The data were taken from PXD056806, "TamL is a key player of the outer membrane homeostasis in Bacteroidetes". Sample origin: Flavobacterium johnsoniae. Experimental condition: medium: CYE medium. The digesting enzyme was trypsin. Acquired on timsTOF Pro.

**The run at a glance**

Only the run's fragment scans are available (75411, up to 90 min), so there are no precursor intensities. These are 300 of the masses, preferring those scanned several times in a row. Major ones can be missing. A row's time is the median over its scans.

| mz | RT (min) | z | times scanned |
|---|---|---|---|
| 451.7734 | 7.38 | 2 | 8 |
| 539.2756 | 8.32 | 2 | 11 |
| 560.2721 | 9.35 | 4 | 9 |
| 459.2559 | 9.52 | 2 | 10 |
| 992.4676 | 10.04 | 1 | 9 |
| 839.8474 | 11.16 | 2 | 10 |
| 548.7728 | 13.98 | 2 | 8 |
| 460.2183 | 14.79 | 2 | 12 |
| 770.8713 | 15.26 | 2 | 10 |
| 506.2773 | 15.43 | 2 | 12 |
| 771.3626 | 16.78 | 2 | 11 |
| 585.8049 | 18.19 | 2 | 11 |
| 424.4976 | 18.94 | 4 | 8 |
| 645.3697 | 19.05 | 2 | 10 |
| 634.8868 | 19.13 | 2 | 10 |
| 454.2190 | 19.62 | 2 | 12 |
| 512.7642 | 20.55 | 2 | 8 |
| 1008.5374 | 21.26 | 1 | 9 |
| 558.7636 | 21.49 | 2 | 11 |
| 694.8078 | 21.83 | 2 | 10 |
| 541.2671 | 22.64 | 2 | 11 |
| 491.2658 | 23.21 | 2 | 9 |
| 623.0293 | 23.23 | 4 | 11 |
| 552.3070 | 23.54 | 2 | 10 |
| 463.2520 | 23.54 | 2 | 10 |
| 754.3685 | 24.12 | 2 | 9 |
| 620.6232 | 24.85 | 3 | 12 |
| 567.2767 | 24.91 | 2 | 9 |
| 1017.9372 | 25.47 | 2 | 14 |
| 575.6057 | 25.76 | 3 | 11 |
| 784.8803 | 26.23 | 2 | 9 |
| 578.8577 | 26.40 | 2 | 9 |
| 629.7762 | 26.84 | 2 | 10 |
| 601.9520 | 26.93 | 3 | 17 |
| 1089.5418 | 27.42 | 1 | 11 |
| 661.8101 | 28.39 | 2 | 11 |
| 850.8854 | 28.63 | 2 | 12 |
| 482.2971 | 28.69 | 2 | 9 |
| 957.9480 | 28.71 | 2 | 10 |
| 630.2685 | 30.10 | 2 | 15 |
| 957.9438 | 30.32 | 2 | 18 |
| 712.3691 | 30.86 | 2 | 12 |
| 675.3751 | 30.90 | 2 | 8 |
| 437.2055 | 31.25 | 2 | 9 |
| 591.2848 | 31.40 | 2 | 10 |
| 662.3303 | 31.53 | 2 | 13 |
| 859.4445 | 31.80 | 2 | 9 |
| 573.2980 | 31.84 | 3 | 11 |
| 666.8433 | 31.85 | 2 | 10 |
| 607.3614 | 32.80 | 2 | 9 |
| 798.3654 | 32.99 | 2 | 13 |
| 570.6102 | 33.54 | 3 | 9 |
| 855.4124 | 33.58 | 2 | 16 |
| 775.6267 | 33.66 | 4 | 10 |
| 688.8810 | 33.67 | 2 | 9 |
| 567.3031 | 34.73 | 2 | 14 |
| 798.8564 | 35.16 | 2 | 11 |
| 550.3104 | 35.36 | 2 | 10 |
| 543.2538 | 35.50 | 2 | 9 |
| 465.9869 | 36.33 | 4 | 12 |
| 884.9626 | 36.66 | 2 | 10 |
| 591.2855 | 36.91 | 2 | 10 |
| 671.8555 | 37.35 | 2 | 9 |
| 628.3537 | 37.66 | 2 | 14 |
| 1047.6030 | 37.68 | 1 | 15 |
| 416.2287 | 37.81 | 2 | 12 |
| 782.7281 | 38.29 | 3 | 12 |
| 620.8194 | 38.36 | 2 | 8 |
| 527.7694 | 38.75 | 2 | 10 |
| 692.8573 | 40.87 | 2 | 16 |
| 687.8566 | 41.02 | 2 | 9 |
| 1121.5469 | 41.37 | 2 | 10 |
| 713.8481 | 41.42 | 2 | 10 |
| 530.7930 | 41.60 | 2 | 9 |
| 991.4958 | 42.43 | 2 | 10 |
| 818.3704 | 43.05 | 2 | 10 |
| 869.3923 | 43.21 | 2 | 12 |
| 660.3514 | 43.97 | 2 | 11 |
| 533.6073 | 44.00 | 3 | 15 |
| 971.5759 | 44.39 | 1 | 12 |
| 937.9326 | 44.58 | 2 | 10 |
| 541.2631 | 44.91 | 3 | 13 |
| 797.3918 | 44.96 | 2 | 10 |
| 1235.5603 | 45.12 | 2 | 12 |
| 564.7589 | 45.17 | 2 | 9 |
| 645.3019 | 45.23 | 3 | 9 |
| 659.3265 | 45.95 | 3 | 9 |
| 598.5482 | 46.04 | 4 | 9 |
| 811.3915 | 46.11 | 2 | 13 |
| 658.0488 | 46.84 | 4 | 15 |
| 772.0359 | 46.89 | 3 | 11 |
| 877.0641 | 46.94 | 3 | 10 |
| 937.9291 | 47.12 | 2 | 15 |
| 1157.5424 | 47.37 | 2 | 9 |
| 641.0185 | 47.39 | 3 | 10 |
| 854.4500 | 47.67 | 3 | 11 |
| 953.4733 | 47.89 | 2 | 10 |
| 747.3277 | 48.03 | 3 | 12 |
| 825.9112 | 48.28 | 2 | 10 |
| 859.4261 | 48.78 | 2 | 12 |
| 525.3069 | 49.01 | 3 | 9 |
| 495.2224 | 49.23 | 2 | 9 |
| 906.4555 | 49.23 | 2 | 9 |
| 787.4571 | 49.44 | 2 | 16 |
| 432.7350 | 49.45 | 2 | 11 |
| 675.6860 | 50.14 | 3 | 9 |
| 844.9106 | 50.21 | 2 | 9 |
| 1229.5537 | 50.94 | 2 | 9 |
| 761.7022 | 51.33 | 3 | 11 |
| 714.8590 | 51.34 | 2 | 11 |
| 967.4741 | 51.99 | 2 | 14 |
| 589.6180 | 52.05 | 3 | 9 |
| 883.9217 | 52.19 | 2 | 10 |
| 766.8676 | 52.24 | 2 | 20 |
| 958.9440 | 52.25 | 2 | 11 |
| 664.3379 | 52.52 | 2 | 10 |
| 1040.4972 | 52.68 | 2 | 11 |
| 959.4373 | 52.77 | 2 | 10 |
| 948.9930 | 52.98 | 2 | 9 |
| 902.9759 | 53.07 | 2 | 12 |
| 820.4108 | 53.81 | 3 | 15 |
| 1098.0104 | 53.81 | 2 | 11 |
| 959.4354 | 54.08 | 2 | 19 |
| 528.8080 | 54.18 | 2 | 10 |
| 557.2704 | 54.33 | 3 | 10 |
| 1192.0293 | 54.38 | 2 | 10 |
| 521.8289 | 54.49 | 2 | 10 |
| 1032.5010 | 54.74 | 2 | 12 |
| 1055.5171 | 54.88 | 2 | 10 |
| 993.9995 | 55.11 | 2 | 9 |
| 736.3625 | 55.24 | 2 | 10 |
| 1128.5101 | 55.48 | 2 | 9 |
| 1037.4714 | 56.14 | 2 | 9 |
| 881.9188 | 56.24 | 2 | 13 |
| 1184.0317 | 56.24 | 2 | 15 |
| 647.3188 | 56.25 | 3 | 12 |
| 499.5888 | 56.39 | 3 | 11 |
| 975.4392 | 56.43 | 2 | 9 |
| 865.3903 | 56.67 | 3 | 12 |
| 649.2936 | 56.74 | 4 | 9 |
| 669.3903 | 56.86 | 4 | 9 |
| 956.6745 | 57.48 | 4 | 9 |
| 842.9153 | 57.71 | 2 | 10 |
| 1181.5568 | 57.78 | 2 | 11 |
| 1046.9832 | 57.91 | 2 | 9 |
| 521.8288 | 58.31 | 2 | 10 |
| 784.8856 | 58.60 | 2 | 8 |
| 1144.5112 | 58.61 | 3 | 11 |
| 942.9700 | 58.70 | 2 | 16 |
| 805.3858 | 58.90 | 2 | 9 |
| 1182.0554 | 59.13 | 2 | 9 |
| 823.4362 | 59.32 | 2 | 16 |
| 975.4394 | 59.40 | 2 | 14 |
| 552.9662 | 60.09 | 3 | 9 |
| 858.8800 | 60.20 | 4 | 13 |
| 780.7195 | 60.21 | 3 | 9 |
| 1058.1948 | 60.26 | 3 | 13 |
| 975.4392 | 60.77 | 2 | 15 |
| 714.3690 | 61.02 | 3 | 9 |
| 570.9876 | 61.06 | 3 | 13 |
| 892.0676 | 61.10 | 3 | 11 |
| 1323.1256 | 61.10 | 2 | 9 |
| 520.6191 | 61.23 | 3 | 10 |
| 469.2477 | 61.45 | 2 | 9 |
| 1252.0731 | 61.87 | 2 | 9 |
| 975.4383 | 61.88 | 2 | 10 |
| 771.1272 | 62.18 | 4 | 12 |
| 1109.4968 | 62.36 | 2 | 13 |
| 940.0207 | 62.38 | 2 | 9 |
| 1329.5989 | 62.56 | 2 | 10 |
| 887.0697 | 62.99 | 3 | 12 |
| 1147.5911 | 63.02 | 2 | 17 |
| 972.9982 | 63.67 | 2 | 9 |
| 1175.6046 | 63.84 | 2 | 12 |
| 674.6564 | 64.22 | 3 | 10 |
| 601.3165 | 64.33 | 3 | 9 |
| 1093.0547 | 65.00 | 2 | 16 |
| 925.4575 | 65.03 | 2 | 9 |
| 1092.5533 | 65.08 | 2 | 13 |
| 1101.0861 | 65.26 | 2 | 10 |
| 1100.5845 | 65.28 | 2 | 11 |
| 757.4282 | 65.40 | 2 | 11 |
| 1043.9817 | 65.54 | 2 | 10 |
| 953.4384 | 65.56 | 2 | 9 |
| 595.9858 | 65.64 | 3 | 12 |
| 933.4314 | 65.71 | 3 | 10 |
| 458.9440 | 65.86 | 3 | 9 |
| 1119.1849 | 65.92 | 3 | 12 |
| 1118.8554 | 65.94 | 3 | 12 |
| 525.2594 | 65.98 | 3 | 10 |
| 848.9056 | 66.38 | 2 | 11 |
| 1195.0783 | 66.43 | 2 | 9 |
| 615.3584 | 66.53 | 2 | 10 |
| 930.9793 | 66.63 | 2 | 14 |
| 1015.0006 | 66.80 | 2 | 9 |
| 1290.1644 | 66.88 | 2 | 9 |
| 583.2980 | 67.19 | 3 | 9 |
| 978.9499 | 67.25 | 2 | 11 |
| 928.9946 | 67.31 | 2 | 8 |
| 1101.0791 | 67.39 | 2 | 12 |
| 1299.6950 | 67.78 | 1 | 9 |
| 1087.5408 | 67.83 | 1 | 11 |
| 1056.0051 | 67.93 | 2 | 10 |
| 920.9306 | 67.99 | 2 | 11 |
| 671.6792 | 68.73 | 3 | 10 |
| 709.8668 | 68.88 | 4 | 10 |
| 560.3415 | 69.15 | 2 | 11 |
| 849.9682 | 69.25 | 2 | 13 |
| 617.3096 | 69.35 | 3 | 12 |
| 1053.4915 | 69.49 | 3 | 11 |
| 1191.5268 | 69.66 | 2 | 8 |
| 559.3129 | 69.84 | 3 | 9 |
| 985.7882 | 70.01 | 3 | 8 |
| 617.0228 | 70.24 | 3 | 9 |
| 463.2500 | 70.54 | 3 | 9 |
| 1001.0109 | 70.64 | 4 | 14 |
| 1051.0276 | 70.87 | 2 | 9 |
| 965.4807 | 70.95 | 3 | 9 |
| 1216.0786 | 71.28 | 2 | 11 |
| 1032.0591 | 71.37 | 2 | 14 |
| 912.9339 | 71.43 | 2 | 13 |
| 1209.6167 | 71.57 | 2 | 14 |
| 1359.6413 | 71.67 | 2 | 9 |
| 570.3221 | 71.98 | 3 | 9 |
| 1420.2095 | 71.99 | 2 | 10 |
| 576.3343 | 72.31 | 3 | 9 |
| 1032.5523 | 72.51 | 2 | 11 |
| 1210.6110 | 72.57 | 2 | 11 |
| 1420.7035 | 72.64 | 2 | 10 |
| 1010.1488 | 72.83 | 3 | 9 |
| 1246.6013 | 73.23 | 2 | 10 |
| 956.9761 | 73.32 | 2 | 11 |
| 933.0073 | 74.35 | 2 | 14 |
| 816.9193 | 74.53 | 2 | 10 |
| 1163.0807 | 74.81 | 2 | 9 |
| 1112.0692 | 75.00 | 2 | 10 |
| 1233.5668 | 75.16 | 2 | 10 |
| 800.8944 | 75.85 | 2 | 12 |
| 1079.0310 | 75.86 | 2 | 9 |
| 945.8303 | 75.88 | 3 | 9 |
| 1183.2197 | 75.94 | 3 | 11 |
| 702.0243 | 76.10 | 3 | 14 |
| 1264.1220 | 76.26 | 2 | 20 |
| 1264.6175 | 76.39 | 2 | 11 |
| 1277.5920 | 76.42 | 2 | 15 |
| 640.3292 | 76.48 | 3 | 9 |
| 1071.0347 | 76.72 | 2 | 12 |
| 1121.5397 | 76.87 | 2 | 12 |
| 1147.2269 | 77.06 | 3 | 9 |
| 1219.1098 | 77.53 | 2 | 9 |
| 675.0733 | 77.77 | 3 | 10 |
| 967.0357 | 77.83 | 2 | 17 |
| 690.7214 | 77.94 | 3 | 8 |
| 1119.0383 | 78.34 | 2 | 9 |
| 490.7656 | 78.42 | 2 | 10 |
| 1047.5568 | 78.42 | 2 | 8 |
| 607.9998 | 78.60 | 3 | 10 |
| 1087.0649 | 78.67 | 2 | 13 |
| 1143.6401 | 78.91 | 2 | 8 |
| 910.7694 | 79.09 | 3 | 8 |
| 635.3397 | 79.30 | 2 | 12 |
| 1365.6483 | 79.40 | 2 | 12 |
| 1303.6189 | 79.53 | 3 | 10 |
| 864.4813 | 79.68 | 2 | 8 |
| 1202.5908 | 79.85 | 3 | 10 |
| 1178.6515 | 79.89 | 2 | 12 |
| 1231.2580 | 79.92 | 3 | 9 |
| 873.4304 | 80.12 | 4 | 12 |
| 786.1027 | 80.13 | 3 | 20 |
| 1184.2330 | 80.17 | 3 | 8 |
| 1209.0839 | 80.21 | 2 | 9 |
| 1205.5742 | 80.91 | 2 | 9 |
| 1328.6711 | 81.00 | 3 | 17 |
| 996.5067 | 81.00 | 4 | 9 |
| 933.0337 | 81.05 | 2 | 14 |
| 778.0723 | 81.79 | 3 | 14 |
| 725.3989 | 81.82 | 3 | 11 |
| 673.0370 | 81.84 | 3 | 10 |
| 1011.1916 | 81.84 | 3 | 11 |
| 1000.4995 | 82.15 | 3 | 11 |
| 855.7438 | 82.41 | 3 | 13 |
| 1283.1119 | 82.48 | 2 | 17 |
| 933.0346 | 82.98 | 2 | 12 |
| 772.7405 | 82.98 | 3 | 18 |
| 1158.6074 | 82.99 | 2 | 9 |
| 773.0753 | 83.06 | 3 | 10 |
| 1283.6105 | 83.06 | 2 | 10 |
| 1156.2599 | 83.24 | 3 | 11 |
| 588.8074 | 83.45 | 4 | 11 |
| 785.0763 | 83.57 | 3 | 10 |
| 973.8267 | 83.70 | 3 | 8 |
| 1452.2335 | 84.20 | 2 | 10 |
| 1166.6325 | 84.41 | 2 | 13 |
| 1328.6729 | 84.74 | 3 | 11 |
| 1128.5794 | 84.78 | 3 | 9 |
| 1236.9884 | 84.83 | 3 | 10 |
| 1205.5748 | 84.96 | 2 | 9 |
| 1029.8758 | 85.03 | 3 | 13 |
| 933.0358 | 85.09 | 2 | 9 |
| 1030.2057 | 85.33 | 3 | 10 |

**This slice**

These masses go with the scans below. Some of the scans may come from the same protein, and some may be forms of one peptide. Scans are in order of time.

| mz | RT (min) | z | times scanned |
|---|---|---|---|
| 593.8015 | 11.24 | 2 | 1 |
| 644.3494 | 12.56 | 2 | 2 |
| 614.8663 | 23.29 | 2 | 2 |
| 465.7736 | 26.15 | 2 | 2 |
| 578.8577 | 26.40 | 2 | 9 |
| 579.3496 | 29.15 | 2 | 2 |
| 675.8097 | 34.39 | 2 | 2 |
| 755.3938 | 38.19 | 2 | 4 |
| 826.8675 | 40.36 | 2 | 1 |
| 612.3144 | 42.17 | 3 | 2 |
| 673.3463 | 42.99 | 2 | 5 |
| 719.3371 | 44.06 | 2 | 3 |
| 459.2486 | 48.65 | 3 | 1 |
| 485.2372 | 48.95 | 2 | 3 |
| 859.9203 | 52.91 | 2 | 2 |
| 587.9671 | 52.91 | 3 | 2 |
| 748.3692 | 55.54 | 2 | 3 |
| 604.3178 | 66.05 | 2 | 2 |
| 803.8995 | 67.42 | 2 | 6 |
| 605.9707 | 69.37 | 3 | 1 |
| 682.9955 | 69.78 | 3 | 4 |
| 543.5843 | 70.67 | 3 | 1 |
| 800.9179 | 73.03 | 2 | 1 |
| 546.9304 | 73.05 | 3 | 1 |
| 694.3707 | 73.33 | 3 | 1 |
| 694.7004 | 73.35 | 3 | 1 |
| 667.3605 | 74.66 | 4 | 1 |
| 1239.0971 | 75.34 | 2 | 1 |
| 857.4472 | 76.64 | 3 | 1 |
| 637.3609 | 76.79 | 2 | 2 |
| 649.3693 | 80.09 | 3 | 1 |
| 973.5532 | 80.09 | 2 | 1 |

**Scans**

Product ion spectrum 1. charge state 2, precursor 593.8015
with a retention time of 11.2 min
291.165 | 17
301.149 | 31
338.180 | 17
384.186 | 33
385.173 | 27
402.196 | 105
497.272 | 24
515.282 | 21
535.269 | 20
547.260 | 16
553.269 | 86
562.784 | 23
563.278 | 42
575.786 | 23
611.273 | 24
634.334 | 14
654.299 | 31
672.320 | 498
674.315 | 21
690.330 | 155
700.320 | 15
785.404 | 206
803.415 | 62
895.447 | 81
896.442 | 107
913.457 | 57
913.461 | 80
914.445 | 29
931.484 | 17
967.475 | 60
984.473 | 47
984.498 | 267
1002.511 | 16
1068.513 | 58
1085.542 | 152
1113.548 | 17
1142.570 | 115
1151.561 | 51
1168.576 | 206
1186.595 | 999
Peaks accounted for: no assignments
Shortlist: unknown

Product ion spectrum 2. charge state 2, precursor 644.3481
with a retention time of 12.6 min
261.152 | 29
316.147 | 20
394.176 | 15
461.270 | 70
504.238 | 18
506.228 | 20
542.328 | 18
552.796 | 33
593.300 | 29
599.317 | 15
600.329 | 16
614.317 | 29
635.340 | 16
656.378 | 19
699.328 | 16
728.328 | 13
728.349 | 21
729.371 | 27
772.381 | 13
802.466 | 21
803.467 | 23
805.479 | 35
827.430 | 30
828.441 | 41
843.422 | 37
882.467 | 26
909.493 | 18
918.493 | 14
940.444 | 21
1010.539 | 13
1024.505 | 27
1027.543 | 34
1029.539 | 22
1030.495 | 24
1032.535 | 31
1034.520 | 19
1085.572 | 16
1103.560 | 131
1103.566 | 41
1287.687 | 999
Peaks accounted for:
261.152: y2
461.270: y4
1103.566: y9
827.430: b7
1027.543: b9
1085.572: y9-H2O
635.340: parent-H2O^2
1287.687: parent
Shortlist: {"LAEKQEQLSNK": 0.40, "something else": 0.60}
Source protein: Glutamyl-tRNA synthetase (BKM63_06055, A0A1J7BUQ5), if the peptide is right

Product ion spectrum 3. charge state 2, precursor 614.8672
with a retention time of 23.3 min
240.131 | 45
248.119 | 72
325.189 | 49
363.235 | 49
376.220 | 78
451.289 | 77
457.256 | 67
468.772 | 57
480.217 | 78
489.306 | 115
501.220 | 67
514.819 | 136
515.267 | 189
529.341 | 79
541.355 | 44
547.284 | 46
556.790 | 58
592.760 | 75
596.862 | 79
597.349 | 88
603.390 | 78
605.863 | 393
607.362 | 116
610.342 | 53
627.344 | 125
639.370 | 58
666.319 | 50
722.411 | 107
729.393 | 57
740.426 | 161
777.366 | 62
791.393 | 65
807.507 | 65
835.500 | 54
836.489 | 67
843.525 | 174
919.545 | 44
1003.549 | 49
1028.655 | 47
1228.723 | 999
Peaks accounted for:
376.220: y3
489.306: y4
836.489: y7
627.344: b5
740.426: b6
722.411: b6-H2O
835.500: b7-H2O
605.863: parent-H2O^2
1228.723: parent
Shortlist: {"VHRSFIIQTK": 0.90}
Source protein: Two component transcriptional regulator, LytTR family (SAMN05444388_101156, A0A1M5FXJ0)

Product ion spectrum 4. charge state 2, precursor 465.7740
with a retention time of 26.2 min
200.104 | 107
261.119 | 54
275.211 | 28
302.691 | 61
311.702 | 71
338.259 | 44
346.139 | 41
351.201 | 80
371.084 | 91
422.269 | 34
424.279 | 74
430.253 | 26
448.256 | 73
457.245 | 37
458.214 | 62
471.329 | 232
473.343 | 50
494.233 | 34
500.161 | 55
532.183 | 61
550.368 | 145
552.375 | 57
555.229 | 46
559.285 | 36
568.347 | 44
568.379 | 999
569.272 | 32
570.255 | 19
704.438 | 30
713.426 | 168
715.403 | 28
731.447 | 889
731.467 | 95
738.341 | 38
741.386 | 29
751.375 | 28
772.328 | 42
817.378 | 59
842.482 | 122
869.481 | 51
Peaks accounted for:
275.211: y2
471.329: y4
568.379: y5
731.447: y6
430.253: y7^2
200.104: b2
842.482: y7-NH3
346.139: b3-NH3
457.245: YPPV internal
Shortlist: {"AQYPPVKK": 0.99}
Source protein: DUF4136 domain-containing protein (SAMN05444388_11386, A0A1M6S526)

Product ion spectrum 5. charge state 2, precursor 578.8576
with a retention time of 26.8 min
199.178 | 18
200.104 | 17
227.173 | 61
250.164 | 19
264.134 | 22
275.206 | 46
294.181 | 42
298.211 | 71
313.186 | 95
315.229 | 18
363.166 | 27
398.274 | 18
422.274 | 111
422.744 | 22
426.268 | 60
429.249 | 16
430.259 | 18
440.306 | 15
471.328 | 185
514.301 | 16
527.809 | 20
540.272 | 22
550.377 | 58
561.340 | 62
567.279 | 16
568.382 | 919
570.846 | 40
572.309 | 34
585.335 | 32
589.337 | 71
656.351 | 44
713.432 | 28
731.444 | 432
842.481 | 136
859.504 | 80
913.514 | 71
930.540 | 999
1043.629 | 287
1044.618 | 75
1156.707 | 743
Relative to scan 4, this peptide measures about 226.17 Da heavier. The peaks in common include that scan's y2, y4, y5, y6 and y7^2. Moved by the same mass: scan 4's b2 to 426.268 (b4 here).
Peaks accounted for:
275.206: y2
471.328: y4
568.382: y5
731.444: y6
859.504: y7
430.259: y7^2
930.540: y8
1043.629: y9
227.173: b2
298.211: b3
426.268: b4
589.337: b5
842.481: y7-NH3
913.514: y8-NH3
572.309: b5-NH3
199.178: a2
398.274: a4
561.340: a5
1156.707: parent
200.104: AQ internal
294.181: PPV internal
313.186: LAQ internal
363.166: AQY internal
422.274: PPVK internal
Shortlist: {"ILAQYPPVKK": 0.99}
Source protein: DUF4136 domain-containing protein (SAMN05444388_11386, A0A1M6S526)

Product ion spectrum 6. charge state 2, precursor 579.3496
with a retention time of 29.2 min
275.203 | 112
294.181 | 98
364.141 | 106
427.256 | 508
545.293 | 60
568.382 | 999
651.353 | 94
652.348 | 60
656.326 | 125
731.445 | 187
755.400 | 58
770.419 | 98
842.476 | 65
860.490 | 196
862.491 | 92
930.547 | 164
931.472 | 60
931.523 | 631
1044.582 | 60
Relative to scan 5, the neutral mass is about 0.98 Da heavier. The peaks in common include scan 5's y2, y5 and y6. Shifted by that mass: scan 5's b4 to 427.256, y7 to 860.490, y8 to 931.523.
Peaks accounted for:
275.203: y2
568.382: y5
731.445: y6
860.490: y7
931.523: y8
427.256: b4
294.181: PPV internal
Shortlist: {"ILAQ(deam)YPPVKK": 0.99}
Source protein: DUF4136 domain-containing protein (SAMN05444388_11386, A0A1M6S526)

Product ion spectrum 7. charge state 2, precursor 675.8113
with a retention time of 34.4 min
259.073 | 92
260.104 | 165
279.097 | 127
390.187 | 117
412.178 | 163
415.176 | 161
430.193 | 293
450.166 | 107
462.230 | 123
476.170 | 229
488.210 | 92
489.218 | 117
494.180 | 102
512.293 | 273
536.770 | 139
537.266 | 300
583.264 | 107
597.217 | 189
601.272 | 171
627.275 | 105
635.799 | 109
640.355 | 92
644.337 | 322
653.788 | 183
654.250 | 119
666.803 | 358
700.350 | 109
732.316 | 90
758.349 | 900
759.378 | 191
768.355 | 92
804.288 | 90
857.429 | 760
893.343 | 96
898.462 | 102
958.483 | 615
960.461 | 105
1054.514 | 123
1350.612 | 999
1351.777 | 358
Peaks accounted for:
512.293: y4
758.349: y6
857.429: y7
958.483: y8
536.770: y9^2
279.097: b2
494.180: b4
1054.514: y9-H2O
476.170: b4-H2O
666.803: parent-H2O^2
1350.612: parent
430.193: NTVD internal
Shortlist: {"DYNTVDMSHIR": 0.99}
Source protein: Periplasmic beta-glucosidase (Fjoh_3521, A5FE32)

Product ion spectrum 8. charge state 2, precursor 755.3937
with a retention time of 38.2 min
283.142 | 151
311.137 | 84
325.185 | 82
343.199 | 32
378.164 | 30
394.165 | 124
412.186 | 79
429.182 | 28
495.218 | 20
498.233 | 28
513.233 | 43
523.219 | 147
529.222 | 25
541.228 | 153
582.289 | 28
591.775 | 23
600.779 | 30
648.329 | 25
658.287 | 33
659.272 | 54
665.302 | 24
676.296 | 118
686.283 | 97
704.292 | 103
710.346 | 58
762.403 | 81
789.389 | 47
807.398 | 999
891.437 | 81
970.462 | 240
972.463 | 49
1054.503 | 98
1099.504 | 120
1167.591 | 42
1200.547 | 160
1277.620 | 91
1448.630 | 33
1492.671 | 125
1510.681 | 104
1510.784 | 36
Peaks accounted for:
762.403: y7
891.437: y8
1054.503: y9
1167.591: y10
648.329: y11^2
343.199: b3
1277.620: y11-H2O
325.185: b3-H2O
Shortlist: {"ITQIYEGTSEIQK": 0.90}
Source protein: Cyclohex-1-ene-1-carbonyl-CoA dehydrogenase (SAMN05444388_103441, A0A1M5LF86)
Probable co-eluting peptide: YFTEYPAGSGQYK/2 at m/z 755.84, with b2 311.137, b3 412.186, b4 541.228, y5 582.289, b5 704.292, y7 710.346, y8 807.398, y9 970.462, y10 1099.504

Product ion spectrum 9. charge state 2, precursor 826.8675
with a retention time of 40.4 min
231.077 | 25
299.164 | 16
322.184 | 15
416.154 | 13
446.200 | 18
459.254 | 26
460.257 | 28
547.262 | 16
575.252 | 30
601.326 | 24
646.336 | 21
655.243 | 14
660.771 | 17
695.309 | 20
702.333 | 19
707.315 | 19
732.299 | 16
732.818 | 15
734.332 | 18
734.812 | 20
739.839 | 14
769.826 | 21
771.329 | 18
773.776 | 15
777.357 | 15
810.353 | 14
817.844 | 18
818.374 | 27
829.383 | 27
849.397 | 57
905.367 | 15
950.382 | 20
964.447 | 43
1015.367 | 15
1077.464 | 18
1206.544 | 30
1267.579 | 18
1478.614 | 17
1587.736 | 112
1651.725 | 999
Peaks accounted for: no assignments
Shortlist: unassigned

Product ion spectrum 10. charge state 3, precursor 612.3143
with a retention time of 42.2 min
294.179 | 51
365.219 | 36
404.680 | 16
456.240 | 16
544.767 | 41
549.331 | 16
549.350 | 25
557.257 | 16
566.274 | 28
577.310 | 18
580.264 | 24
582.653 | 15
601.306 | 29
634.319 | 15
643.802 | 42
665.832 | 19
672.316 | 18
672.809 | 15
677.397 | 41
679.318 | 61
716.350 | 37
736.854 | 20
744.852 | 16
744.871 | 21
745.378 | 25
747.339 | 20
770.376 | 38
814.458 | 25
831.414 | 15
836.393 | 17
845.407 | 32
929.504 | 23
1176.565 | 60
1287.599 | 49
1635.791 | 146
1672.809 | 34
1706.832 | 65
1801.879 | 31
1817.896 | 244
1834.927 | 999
Peaks accounted for:
294.179: y2
365.219: y3
549.331: y5
677.397: y6
814.458: y7
544.767: y9^2
601.306: y10^2
665.832: y11^2
716.350: y12^2
744.871: y13^2
1635.791: y14
1706.832: y15
634.319: b6
643.802: b11^2
679.318: b12^2
456.240: y8-NH3^2
845.407: y15-NH3^2
836.393: b15-NH3^2
1834.927: parent
745.378: y13^2 13C
Shortlist: {"KAFGTEIC(cam)NHQAIAFK": 0.99}
Source protein: Cyclohex-1-ene-1-carbonyl-CoA dehydrogenase (SAMN05444388_103441, A0A1M5LF86)

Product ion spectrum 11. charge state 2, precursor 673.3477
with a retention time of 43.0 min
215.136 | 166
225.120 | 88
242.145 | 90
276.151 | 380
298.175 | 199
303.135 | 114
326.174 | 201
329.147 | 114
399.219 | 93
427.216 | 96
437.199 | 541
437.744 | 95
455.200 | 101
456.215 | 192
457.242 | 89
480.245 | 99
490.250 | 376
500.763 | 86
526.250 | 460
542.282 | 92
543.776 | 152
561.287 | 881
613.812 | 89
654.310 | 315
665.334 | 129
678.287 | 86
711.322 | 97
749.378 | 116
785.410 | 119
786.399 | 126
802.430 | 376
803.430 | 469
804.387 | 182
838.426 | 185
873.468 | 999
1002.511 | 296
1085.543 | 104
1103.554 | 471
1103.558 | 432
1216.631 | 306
Peaks accounted for:
276.151: y2
490.250: y4
561.287: y5
802.430: y7
873.468: y8
1002.511: y9
1103.558: y10
1216.631: y11
785.410: b7
1085.543: y10-H2O
225.120: b2-H2O
326.174: b3-H2O
526.250: b5-H2O
654.310: b6-H2O
838.426: b8-H2O
215.136: a2
329.147: EAQ internal
Shortlist: {"ELTEAQIADVEK": 0.99}
Source protein: Probable transcriptional regulatory protein Fjoh_2560 (Fjoh_2560, A5FGS7)

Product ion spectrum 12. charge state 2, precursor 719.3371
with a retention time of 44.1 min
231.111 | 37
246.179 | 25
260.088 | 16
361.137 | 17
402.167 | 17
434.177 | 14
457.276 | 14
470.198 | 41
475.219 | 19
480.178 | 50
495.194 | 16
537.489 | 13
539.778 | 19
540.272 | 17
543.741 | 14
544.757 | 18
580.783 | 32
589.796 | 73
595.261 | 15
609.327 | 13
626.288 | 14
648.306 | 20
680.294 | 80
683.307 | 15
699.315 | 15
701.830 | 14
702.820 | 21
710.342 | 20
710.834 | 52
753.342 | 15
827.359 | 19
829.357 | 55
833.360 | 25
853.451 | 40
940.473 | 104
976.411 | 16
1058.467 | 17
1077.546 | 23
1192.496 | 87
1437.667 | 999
Peaks accounted for:
246.179: y2
609.327: y5
853.451: y7
940.473: y8
1077.546: y9
589.796: y10^2
260.088: b3
361.137: b4
829.357: b8
976.411: b9
1192.496: b11
580.783: y10-H2O^2
480.178: b5-H2O
680.294: b7-H2O
710.342: parent-H2O^2
710.834: parent-NH3^2
1437.667: parent
495.194: MFTD internal
Shortlist: {"GSDTHSLMFTDVK": 0.99}
Source protein: Cyclohex-1-ene-1-carbonyl-CoA dehydrogenase (SAMN05444388_103441, A0A1M5LF86)

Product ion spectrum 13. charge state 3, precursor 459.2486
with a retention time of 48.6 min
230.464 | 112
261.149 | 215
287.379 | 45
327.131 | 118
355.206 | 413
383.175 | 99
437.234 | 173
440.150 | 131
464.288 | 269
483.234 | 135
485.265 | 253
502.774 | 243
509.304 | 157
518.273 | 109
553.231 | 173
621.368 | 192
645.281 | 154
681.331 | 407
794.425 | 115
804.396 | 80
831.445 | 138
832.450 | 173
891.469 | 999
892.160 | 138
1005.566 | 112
Peaks accounted for:
355.206: y3
518.273: y4
681.331: y5
794.425: y6
891.469: y7
502.774: y8^2
485.265: b5
327.131: YY internal
Shortlist: {"SVGQLPIYYAHK": 0.99}
Source protein: Periplasmic beta-glucosidase (Fjoh_3521, A5FE32)

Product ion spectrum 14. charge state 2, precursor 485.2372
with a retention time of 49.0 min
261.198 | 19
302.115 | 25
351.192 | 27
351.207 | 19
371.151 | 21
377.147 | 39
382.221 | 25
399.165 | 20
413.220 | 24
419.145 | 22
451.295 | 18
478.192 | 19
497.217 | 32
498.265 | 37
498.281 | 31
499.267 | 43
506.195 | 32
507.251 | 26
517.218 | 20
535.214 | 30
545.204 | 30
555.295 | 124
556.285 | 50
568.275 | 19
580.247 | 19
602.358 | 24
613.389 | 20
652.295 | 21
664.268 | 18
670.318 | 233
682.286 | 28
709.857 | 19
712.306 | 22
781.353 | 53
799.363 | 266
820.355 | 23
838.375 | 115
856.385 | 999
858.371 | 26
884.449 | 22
Peaks accounted for:
351.207: y3
498.265: y4
555.295: y5
670.318: y6
799.363: y7
856.385: y8
781.353: y7-H2O
838.375: y8-H2O
377.147: DGFG internal
Shortlist: {"IGEDGFGFK": 0.99}
Source protein: Cyclohex-1-ene-1-carbonyl-CoA dehydrogenase (SAMN05444388_103441, A0A1M5LF86)

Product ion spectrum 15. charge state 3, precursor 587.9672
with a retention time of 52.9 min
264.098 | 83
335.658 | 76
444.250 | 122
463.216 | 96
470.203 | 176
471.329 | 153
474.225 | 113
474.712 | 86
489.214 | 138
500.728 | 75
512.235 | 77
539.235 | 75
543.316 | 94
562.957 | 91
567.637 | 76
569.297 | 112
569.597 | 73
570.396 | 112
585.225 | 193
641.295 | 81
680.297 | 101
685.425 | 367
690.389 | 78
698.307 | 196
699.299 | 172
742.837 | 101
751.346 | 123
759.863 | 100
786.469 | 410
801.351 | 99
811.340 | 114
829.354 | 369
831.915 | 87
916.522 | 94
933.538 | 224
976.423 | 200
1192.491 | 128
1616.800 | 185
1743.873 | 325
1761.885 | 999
Against scan 12, this peptide measures about 324.22 Da heavier. Recurring here: that scan's b8, b9 and b11. Shifted by that mass: scan 12's y2 to 570.396 (y5 here), y5 to 933.538 (y8 here).
Peaks accounted for:
471.329: y4
570.396: y5
685.425: y6
786.469: y7
933.538: y8
585.225: b6
698.307: b7
829.354: b8
976.423: b9
539.235: b10^2
1192.491: b11
759.863: b14^2
916.522: y8-NH3
680.297: b7-H2O
811.340: b8-H2O
751.346: b14-NH3^2
801.351: a8
1761.885: parent
463.216: FTDV internal
Shortlist: {"GSDTHSLMFTDVKVPK": 0.99}
Source protein: Cyclohex-1-ene-1-carbonyl-CoA dehydrogenase (SAMN05444388_103441, A0A1M5LF86)

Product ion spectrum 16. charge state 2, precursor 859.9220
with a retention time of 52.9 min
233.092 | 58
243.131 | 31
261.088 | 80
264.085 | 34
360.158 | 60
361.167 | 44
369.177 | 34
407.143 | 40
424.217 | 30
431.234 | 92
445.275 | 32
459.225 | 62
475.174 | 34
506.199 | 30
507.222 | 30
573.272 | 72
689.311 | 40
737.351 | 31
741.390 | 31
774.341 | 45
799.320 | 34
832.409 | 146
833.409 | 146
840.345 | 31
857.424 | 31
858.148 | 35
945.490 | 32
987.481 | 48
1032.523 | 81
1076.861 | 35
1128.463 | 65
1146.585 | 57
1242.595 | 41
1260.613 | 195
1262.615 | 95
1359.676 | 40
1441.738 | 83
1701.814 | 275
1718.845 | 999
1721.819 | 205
Peaks accounted for:
445.275: y4
832.409: y7
945.490: y8
1032.523: y9
1146.585: y10
1260.613: y11
1359.676: y12
261.088: b2
360.158: b3
459.225: b4
573.272: b5
774.341: b7
1242.595: y11-H2O
1441.738: y13-NH3
233.092: a2
431.234: a4
833.409: y7 13C
Shortlist: {"MEVVNNSIEEQ(deam)ANLK": 0.90, "MEVVNNSIEEQAN(deam)LK": 0.05}
Source protein: Outer membrane efflux protein (Fjoh_2733, A5FGB1)

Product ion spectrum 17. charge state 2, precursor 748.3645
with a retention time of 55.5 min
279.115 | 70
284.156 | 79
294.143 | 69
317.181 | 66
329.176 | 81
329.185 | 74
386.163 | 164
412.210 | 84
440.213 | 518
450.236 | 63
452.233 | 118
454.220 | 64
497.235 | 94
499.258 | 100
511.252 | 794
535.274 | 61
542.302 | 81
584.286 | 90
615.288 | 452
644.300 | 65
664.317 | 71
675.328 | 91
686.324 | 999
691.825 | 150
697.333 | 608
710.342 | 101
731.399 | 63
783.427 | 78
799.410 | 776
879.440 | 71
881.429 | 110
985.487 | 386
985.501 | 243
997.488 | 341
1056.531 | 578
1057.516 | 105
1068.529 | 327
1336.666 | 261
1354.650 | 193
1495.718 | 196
Peaks accounted for: no assignments
Shortlist: no reliable match

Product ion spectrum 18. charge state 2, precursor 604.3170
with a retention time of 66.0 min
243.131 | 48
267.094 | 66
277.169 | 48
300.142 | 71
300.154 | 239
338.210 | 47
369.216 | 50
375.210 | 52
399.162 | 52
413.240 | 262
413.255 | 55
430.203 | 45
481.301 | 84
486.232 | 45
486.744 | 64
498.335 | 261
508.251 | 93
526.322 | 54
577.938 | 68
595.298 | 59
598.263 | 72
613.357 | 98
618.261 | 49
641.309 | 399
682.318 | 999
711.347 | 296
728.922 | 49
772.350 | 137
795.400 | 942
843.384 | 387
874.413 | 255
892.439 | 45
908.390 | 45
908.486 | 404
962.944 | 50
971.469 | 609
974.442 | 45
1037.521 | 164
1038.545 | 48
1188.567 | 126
Peaks accounted for:
508.251: y4
682.318: y6
795.400: y7
908.486: y8
1037.521: y9
300.154: b3
413.240: b4
526.322: b5
613.357: b6
Shortlist: {"GLEILSSGFER": 0.99}
Source protein: Probable transcriptional regulatory protein Fjoh_2560 (Fjoh_2560, A5FGS7)
Probable co-eluting peptide: KWDPNMAPYIYMER/3 at m/z 605.28, with y4 598.263, b5 641.309, y5 711.347, b6 772.350, b7 843.384, y6 874.413, y7 971.469

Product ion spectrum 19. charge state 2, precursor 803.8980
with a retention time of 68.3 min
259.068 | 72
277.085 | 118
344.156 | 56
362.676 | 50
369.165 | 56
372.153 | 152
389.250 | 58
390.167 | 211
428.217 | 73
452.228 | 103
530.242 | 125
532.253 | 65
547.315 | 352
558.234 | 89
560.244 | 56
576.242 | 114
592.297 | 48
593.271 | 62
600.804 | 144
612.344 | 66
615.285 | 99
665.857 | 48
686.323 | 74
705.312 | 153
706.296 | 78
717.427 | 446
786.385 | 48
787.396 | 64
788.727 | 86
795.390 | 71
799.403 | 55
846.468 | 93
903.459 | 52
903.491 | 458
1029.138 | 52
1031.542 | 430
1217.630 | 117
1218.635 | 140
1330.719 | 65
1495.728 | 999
Peaks accounted for:
389.250: y3
547.315: y5
717.427: y7
846.468: y8
903.491: y9
1031.542: y10
1217.630: y11
1330.719: y12
665.857: y12^2
277.085: b2
390.167: b3
576.242: b4
600.804: y11-NH3^2
372.153: b3-H2O
558.234: b4-H2O
795.390: parent-NH3^2
1218.635: y11 13C
Shortlist: {"EM(ox)IWQGEGIGTLTR": 0.70, "EM(ox)IWQGEGLGTLTR": 0.25}
Source protein: DUF4136 domain-containing protein (SAMN05444388_11386, A0A1M6S526)

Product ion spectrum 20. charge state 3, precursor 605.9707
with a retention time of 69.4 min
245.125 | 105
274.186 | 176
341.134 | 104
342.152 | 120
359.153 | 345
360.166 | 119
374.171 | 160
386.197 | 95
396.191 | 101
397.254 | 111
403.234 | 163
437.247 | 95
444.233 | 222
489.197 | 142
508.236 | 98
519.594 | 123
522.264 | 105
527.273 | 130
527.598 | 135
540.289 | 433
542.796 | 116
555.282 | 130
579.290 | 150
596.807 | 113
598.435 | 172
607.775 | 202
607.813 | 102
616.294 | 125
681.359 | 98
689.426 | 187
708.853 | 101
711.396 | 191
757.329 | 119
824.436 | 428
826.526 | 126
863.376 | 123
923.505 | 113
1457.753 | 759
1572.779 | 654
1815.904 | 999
Peaks accounted for:
274.186: y2
403.234: y3
540.289: y4
824.436: y7
542.796: y9^2
1457.753: y12
1572.779: y13
359.153: b3
1815.904: parent
374.171: PFE internal
489.197: DPFE internal
Shortlist: {"DKDPFEFINAVHEVR": 0.99}
Source protein: DUF4272 domain-containing protein (Fjoh_4073, A5FCI8)

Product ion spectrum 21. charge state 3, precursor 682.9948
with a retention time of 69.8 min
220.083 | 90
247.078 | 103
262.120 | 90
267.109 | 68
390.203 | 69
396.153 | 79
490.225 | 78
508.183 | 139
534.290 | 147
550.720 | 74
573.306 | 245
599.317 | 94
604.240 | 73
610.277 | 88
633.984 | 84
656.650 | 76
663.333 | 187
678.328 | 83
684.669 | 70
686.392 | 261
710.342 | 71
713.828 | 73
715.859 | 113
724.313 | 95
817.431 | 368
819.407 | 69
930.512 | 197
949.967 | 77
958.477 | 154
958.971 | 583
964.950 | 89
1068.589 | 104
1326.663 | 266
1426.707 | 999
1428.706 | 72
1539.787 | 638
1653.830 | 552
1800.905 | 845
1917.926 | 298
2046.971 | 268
Peaks accounted for:
573.306: y5
686.392: y6
817.431: y7
930.512: y8
534.290: y9^2
663.333: y11^2
1426.707: y12
1539.787: y13
1653.830: y14
1800.905: y15
508.183: b4
604.240: b5-NH3
550.720: b9-NH3^2
2046.971: parent
262.120: FN internal
267.109: EH internal
490.225: DFNL internal
Shortlist: {"MDFNLTEEHLMIQQAAR": 0.99}
Source protein: Cyclohex-1-ene-1-carbonyl-CoA dehydrogenase (SAMN05444388_103441, A0A1M5LF86)

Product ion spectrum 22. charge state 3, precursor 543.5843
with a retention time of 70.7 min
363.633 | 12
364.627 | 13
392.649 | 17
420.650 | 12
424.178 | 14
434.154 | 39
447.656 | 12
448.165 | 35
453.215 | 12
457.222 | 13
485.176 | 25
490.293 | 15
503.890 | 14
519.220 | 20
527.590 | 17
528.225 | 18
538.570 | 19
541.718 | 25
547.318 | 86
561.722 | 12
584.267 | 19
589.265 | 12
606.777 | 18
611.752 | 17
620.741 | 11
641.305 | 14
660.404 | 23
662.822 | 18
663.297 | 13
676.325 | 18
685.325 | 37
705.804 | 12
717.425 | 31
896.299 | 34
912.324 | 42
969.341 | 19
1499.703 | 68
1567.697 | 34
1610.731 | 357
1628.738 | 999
Peaks accounted for:
490.293: y4
547.318: y5
660.404: y6
717.425: y7
912.324: b7
969.341: b8
1628.738: parent
Shortlist: {"EMIWQGEGLGTLTR and a calcium ion in place of two protons (+37.947 Da), position not fixed by the fragments": 0.20, "EMIWQGEGIGTLTR, carrying a calcium ion in place of two protons (+37.947 Da) at an undetermined site": 0.20, "something else": 0.60}
Source protein: DUF4136 domain-containing protein (SAMN05444388_11386, A0A1M6S526), if the peptide is right

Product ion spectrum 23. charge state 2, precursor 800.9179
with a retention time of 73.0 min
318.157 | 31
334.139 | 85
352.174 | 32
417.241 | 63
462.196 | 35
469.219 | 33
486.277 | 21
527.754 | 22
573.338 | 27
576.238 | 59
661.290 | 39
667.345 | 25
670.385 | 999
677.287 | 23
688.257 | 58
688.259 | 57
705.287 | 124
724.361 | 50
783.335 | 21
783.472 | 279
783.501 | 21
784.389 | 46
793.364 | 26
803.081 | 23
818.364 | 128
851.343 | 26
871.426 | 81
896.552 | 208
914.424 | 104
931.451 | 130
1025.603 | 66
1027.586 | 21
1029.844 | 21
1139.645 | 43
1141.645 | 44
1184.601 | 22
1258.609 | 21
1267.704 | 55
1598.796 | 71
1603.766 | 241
Peaks accounted for:
417.241: y3
573.338: y5
670.385: y6
783.472: y7
896.552: y8
1025.603: y9
1139.645: y10
1267.704: y11
334.139: b3
462.196: b4
576.238: b5
705.287: b6
818.364: b7
931.451: b8
1184.601: b11
688.257: b6-NH3
914.424: b8-NH3
677.287: a6
Shortlist: {"DFAQNELLPGVIER": 0.99}
Source protein: Cyclohex-1-ene-1-carbonyl-CoA dehydrogenase (SAMN05444388_103441, A0A1M5LF86)

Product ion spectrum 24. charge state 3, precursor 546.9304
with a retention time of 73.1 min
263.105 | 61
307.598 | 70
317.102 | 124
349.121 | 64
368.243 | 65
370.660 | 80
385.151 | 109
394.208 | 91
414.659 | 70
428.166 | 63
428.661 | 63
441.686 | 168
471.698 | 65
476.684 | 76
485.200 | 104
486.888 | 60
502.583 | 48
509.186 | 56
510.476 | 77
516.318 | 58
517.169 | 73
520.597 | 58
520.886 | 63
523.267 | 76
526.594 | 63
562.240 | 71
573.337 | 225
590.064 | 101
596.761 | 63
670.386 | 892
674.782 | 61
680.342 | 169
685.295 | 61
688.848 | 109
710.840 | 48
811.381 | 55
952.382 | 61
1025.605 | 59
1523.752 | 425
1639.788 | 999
Peaks accounted for:
516.318: y4
573.337: y5
670.386: y6
688.848: y12^2
1523.752: y13
263.105: b2
523.267: y9-H2O^2
680.342: y12-NH3^2
952.382: b8-NH3
Shortlist: {"DFAQNELLPGVIER with a calcium ion in place of two protons (+37.947 Da); the site is not settled": 0.40, "something else": 0.60}
Source protein: Cyclohex-1-ene-1-carbonyl-CoA dehydrogenase (SAMN05444388_103441, A0A1M5LF86), if the peptide is right

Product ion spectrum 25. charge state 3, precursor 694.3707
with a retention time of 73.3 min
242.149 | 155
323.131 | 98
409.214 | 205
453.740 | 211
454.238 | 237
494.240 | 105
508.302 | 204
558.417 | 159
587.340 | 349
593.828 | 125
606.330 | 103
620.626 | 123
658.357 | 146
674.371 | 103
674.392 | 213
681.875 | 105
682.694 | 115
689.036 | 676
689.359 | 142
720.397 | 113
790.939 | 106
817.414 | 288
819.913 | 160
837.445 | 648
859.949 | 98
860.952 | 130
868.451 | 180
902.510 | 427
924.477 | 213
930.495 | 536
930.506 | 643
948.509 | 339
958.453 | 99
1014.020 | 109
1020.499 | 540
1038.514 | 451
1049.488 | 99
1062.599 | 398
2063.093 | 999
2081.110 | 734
Peaks accounted for:
587.340: y5
674.392: y6
837.445: y7
924.477: y8
1038.514: y9
242.149: b2
720.397: b6
817.414: b7
409.214: b7^2
930.506: b8
868.451: b15^2
453.740: y8-H2O^2
454.238: y8-NH3^2
1020.499: y9-H2O
859.949: b15-NH3^2
902.510: a8
2081.110: parent
Shortlist: {"QLVHIED(-h2o)LINSYSIQAQK": 0.75, "QLVHIE(-h2o)DLINSYSIQAQK": 0.10, "something else": 0.15}
Source protein: Outer membrane efflux protein (Fjoh_2733, A5FGB1)

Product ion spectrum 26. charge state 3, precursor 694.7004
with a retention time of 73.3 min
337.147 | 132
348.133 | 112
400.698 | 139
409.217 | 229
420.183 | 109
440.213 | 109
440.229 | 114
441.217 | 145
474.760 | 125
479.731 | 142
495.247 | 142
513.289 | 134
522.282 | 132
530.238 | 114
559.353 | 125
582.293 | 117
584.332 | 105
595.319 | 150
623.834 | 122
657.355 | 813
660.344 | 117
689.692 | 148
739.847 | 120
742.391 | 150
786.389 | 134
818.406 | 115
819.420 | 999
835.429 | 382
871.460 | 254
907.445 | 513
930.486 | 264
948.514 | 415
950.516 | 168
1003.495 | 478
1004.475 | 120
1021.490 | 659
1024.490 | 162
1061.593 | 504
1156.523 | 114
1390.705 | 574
Peaks accounted for:
657.355: y6
907.445: y8
1021.490: y9
835.429: b7
948.514: b8
474.760: b8^2
1061.593: b9
440.213: y4-NH3
1004.475: y9-NH3
818.406: b7-NH3
409.217: b7-H2O^2
Shortlist: {"QLVHIEDLINSYSIQAQ(-nh3)K": 0.20, "QLVHIEDLINSYSIQ(-nh3)AQK": 0.20, "something else": 0.60}
Source protein: Outer membrane efflux protein (Fjoh_2733, A5FGB1), if the peptide is right

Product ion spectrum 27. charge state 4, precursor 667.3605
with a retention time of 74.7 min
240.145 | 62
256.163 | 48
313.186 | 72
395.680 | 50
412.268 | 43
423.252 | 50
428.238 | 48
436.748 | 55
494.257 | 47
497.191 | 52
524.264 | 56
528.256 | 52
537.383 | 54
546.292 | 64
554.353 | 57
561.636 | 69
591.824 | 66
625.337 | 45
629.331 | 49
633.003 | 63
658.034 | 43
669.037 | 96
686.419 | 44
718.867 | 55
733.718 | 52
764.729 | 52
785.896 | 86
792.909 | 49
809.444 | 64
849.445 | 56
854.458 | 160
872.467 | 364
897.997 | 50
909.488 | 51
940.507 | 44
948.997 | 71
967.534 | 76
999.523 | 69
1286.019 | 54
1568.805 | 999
Peaks accounted for:
423.252: y3
629.331: y10^2
1568.805: y13
897.997: y15^2
872.467: b8
909.488: y7-H2O
854.458: b8-H2O
967.534: b9-H2O
Shortlist: {"LLLNSTETIIPDVSKDDFNKYLK": 0.60, "something else": 0.40}
Source protein: Outer membrane efflux protein (Fjoh_2733, A5FGB1), if the peptide is right

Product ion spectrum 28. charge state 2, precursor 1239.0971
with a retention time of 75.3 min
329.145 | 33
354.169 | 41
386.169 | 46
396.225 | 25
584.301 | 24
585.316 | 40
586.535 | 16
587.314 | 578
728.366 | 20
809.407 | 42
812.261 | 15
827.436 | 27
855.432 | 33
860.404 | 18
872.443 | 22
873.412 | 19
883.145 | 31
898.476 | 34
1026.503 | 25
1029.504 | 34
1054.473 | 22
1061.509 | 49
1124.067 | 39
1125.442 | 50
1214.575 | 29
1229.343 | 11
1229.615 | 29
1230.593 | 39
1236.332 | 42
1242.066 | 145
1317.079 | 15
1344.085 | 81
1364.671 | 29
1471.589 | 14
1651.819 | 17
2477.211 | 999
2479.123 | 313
Peaks accounted for:
587.314: y6
872.443: y9
584.301: b7
728.366: b9
827.436: b10
1029.504: b12
855.432: y9-NH3
809.407: b10-H2O
1230.593: parent-NH3^2
2477.211: parent
Shortlist: {"AAVDAGVGSVMASFNEVDGIPATGNK": 0.60, "something else": 0.40}
Source protein: Periplasmic beta-glucosidase (Fjoh_3521, A5FE32), if the peptide is right

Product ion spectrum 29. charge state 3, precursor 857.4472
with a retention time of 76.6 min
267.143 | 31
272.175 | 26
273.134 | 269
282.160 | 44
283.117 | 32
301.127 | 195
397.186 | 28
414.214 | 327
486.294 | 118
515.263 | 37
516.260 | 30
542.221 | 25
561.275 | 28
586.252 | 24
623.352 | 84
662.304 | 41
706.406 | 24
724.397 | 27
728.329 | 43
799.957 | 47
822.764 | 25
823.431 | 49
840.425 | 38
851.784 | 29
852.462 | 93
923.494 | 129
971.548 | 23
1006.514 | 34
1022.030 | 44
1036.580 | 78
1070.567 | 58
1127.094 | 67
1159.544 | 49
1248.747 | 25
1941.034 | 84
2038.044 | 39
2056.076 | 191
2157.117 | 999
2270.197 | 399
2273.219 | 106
Peaks accounted for:
486.294: y4
623.352: y5
724.397: y6
852.462: y7
923.494: y8
1036.580: y9
1248.747: y11
706.406: y12^2
1941.034: y18
2056.076: y19
2157.117: y20
2270.197: y21
301.127: b2
414.214: b3
515.263: b4
1159.544: b11
2038.044: y19-H2O
1070.567: y20-NH3^2
1127.094: y21-NH3^2
283.117: b2-H2O
397.186: b3-NH3
273.134: a2
851.784: parent-NH3^3
Shortlist: {"NWITN(deam)GNTASVYLVIAQTHPELK": 0.85, "something else": 0.15}
Source protein: Cyclohex-1-ene-1-carbonyl-CoA dehydrogenase (SAMN05444388_103441, A0A1M5LF86)

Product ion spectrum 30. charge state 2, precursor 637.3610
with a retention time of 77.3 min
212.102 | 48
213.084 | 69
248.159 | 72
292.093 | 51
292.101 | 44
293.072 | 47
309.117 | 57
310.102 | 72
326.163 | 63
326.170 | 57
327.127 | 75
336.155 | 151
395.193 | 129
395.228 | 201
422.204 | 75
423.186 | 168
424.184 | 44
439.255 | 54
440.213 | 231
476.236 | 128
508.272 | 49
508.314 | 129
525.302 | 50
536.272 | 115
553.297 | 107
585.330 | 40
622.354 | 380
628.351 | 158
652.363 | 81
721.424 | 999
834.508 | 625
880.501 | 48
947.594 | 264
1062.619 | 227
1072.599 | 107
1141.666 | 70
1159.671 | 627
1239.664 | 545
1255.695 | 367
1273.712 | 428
Peaks accounted for:
248.159: y2
395.228: y3
508.314: y4
622.354: y5
721.424: y6
834.508: y7
947.594: y8
1062.619: y9
1159.671: y10
212.102: b2
327.127: b3
440.213: b4
553.297: b5
652.363: b6
1141.666: y10-H2O
309.117: b3-H2O
310.102: b3-NH3
422.204: b4-H2O
423.186: b4-NH3
536.272: b5-NH3
525.302: a5
628.351: parent-H2O^2
1273.712: parent
326.170: PDL internal
439.255: PDLL internal
Shortlist: {"NPDLLVNIFTK": 0.99}
Source protein: DUF4136 domain-containing protein (SAMN05444388_11386, A0A1M6S526)

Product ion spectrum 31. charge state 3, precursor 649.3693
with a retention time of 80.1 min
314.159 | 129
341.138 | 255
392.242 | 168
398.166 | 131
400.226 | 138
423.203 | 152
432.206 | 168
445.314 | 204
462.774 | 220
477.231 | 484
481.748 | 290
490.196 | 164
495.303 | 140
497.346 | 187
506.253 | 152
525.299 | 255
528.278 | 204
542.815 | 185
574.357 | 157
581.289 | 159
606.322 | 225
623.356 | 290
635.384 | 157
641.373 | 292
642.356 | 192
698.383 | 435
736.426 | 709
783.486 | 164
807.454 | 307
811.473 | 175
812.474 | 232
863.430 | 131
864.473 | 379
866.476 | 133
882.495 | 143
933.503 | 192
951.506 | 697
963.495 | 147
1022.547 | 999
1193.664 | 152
Peaks accounted for:
736.426: y6
807.454: y7
864.473: y8
951.506: y9
1022.547: y10
641.373: b7
811.473: b9
933.503: y9-H2O
623.356: b7-H2O
1193.664: b14-NH3
477.231: AYEL internal
Shortlist: {"IGIASQALGIASGAYELALK": 0.90}
Source protein: Cyclohex-1-ene-1-carbonyl-CoA dehydrogenase (SAMN05444388_103441, A0A1M5LF86)

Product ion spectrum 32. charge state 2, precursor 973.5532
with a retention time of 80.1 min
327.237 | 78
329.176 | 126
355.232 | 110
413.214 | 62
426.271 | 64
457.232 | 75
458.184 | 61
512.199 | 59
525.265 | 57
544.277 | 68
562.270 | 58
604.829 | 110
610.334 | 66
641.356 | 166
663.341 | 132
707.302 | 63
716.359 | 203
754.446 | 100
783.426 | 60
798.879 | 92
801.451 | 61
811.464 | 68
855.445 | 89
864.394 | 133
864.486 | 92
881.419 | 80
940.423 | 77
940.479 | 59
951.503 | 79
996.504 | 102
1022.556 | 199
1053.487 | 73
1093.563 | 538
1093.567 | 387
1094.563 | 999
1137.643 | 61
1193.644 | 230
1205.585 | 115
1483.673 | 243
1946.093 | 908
The same neutral mass as scan 31, in a different charge state and at about the same time. Shared peaks include that scan's b9, y8, y9 and y10.
Peaks accounted for:
864.486: y8
951.503: y9
1022.556: y10
355.232: b4
641.356: b7
754.446: b8
811.464: b9
1193.644: b14-NH3
327.237: a4
1946.093: parent
Shortlist: {"IGIASQALGIASGAYELALK": 0.90}
Source protein: Cyclohex-1-ene-1-carbonyl-CoA dehydrogenase (SAMN05444388_103441, A0A1M5LF86)
Probable co-eluting peptide: NTYFNQITASTQGGLIIPGIYSLSNSR/3 at m/z 972.50, with y6 663.341, y9 996.504, y10 1093.563, b14 1483.673

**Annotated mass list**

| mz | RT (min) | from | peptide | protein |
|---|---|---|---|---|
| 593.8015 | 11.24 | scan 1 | not assigned | - |
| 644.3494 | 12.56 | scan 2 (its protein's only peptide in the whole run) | LAEKQEQLSNK (only a guess) | Glutamyl-tRNA synthetase (A0A1J7BUQ5), if the peptide is right (rests on one peptide) |
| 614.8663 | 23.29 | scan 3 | VHRSFIIQTK | Two component transcriptional regulator, LytTR family (A0A1M5FXJ0) |
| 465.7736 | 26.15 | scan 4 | AQYPPVKK | DUF4136 domain-containing protein (A0A1M6S526) |
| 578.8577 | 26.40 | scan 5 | ILAQYPPVKK | DUF4136 domain-containing protein (A0A1M6S526) |
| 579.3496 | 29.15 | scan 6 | ILAQ(deam)YPPVKK | DUF4136 domain-containing protein (A0A1M6S526) |
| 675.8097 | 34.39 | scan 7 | DYNTVDMSHIR | Periplasmic beta-glucosidase (A5FE32) |
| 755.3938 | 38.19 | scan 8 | ITQIYEGTSEIQK | Cyclohex-1-ene-1-carbonyl-CoA dehydrogenase (A0A1M5LF86) |
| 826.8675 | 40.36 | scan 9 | not assigned | - |
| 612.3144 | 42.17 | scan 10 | KAFGTEIC(cam)NHQAIAFK | Cyclohex-1-ene-1-carbonyl-CoA dehydrogenase (A0A1M5LF86) |
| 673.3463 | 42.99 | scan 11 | ELTEAQIADVEK | Fjoh_2560 |
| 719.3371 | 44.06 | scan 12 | GSDTHSLMFTDVK | Cyclohex-1-ene-1-carbonyl-CoA dehydrogenase (A0A1M5LF86) |
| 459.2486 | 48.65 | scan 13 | SVGQLPIYYAHK | Periplasmic beta-glucosidase (A5FE32) |
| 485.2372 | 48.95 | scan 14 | IGEDGFGFK | Cyclohex-1-ene-1-carbonyl-CoA dehydrogenase (A0A1M5LF86) |
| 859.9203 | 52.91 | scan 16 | MEVVNNSIEEQ(deam)ANLK (site uncertain) | Outer membrane efflux protein (A5FGB1) |
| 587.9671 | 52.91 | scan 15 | GSDTHSLMFTDVKVPK | Cyclohex-1-ene-1-carbonyl-CoA dehydrogenase (A0A1M5LF86) |
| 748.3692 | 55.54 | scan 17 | not assigned | - |
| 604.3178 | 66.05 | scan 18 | GLEILSSGFER | Fjoh_2560 |
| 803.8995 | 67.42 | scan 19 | EM(ox)IWQGEGIGTLTR (I or L uncertain) | DUF4136 domain-containing protein (A0A1M6S526) |
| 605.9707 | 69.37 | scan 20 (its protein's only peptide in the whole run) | DKDPFEFINAVHEVR | DUF4272 domain-containing protein (A5FCI8) (rests on one peptide) |
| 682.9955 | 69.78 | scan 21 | MDFNLTEEHLMIQQAAR | Cyclohex-1-ene-1-carbonyl-CoA dehydrogenase (A0A1M5LF86) |
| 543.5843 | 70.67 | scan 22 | EMIWQGEGLGTLTR with a calcium ion in place of two protons (+37.947 Da) (unlocalised) (only a guess) | DUF4136 domain-containing protein (A0A1M6S526), if the peptide is right |
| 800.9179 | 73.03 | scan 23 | DFAQNELLPGVIER | Cyclohex-1-ene-1-carbonyl-CoA dehydrogenase (A0A1M5LF86) |
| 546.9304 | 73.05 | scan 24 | DFAQNELLPGVIER with a calcium ion in place of two protons (+37.947 Da) (unlocalised) (only a guess) | Cyclohex-1-ene-1-carbonyl-CoA dehydrogenase (A0A1M5LF86), if the peptide is right |
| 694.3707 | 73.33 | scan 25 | QLVHIED(-h2o)LINSYSIQAQK (site uncertain) | Outer membrane efflux protein (A5FGB1) |
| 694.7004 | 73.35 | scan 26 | QLVHIEDLINSYSIQAQ(-nh3)K (only a guess) | Outer membrane efflux protein (A5FGB1), if the peptide is right |
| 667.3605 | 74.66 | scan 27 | LLLNSTETIIPDVSKDDFNKYLK (uncertain) | Outer membrane efflux protein (A5FGB1), if the peptide is right |
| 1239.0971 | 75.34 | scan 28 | AAVDAGVGSVMASFNEVDGIPATGNK (uncertain) | Periplasmic beta-glucosidase (A5FE32), if the peptide is right |
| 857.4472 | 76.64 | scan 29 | NWITN(deam)GNTASVYLVIAQTHPELK | Cyclohex-1-ene-1-carbonyl-CoA dehydrogenase (A0A1M5LF86) |
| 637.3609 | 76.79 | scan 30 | NPDLLVNIFTK | DUF4136 domain-containing protein (A0A1M6S526) |
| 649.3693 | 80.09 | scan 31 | IGIASQALGIASGAYELALK | Cyclohex-1-ene-1-carbonyl-CoA dehydrogenase (A0A1M5LF86) |
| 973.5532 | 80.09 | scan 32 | IGIASQALGIASGAYELALK | Cyclohex-1-ene-1-carbonyl-CoA dehydrogenase (A0A1M5LF86) |

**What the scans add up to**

- Scans 4, 5, 6, 19 and 30: 4 peptides of DUF4136 domain-containing protein (SAMN05444388_11386, A0A1M6S526). These scans cover residues 77-87, 140-153 and 169-178 of its 178 residues. Scan 22 may belong here too.
- Scans 7 and 13: 2 peptides of Periplasmic beta-glucosidase (Fjoh_3521, A5FE32). These scans cover residues 223-233 and 600-611 of its 766 residues. Scan 28 may belong here too.
- Scans 8, 10, 12, 14, 15, 21, 23, 29, 31 and 32: 9 peptides of Cyclohex-1-ene-1-carbonyl-CoA dehydrogenase (SAMN05444388_103441, A0A1M5LF86). These scans cover residues 1-31, 155-177, 206-221, 225-233, 244-263, 269-284 and 358-370 of its 380 residues. Scan 24 may belong here too.
- Scans 11 and 18: 2 peptides of Probable transcriptional regulatory protein Fjoh_2560 (Fjoh_2560, A5FGS7). These scans cover residues 188-198 and 205-216 of its 237 residues.
- Scans 16 and 25: 2 peptides of Outer membrane efflux protein (Fjoh_2733, A5FGB1). These scans cover residues 150-167 and 190-204 of its 415 residues. Scans 26 and 27 may belong here too.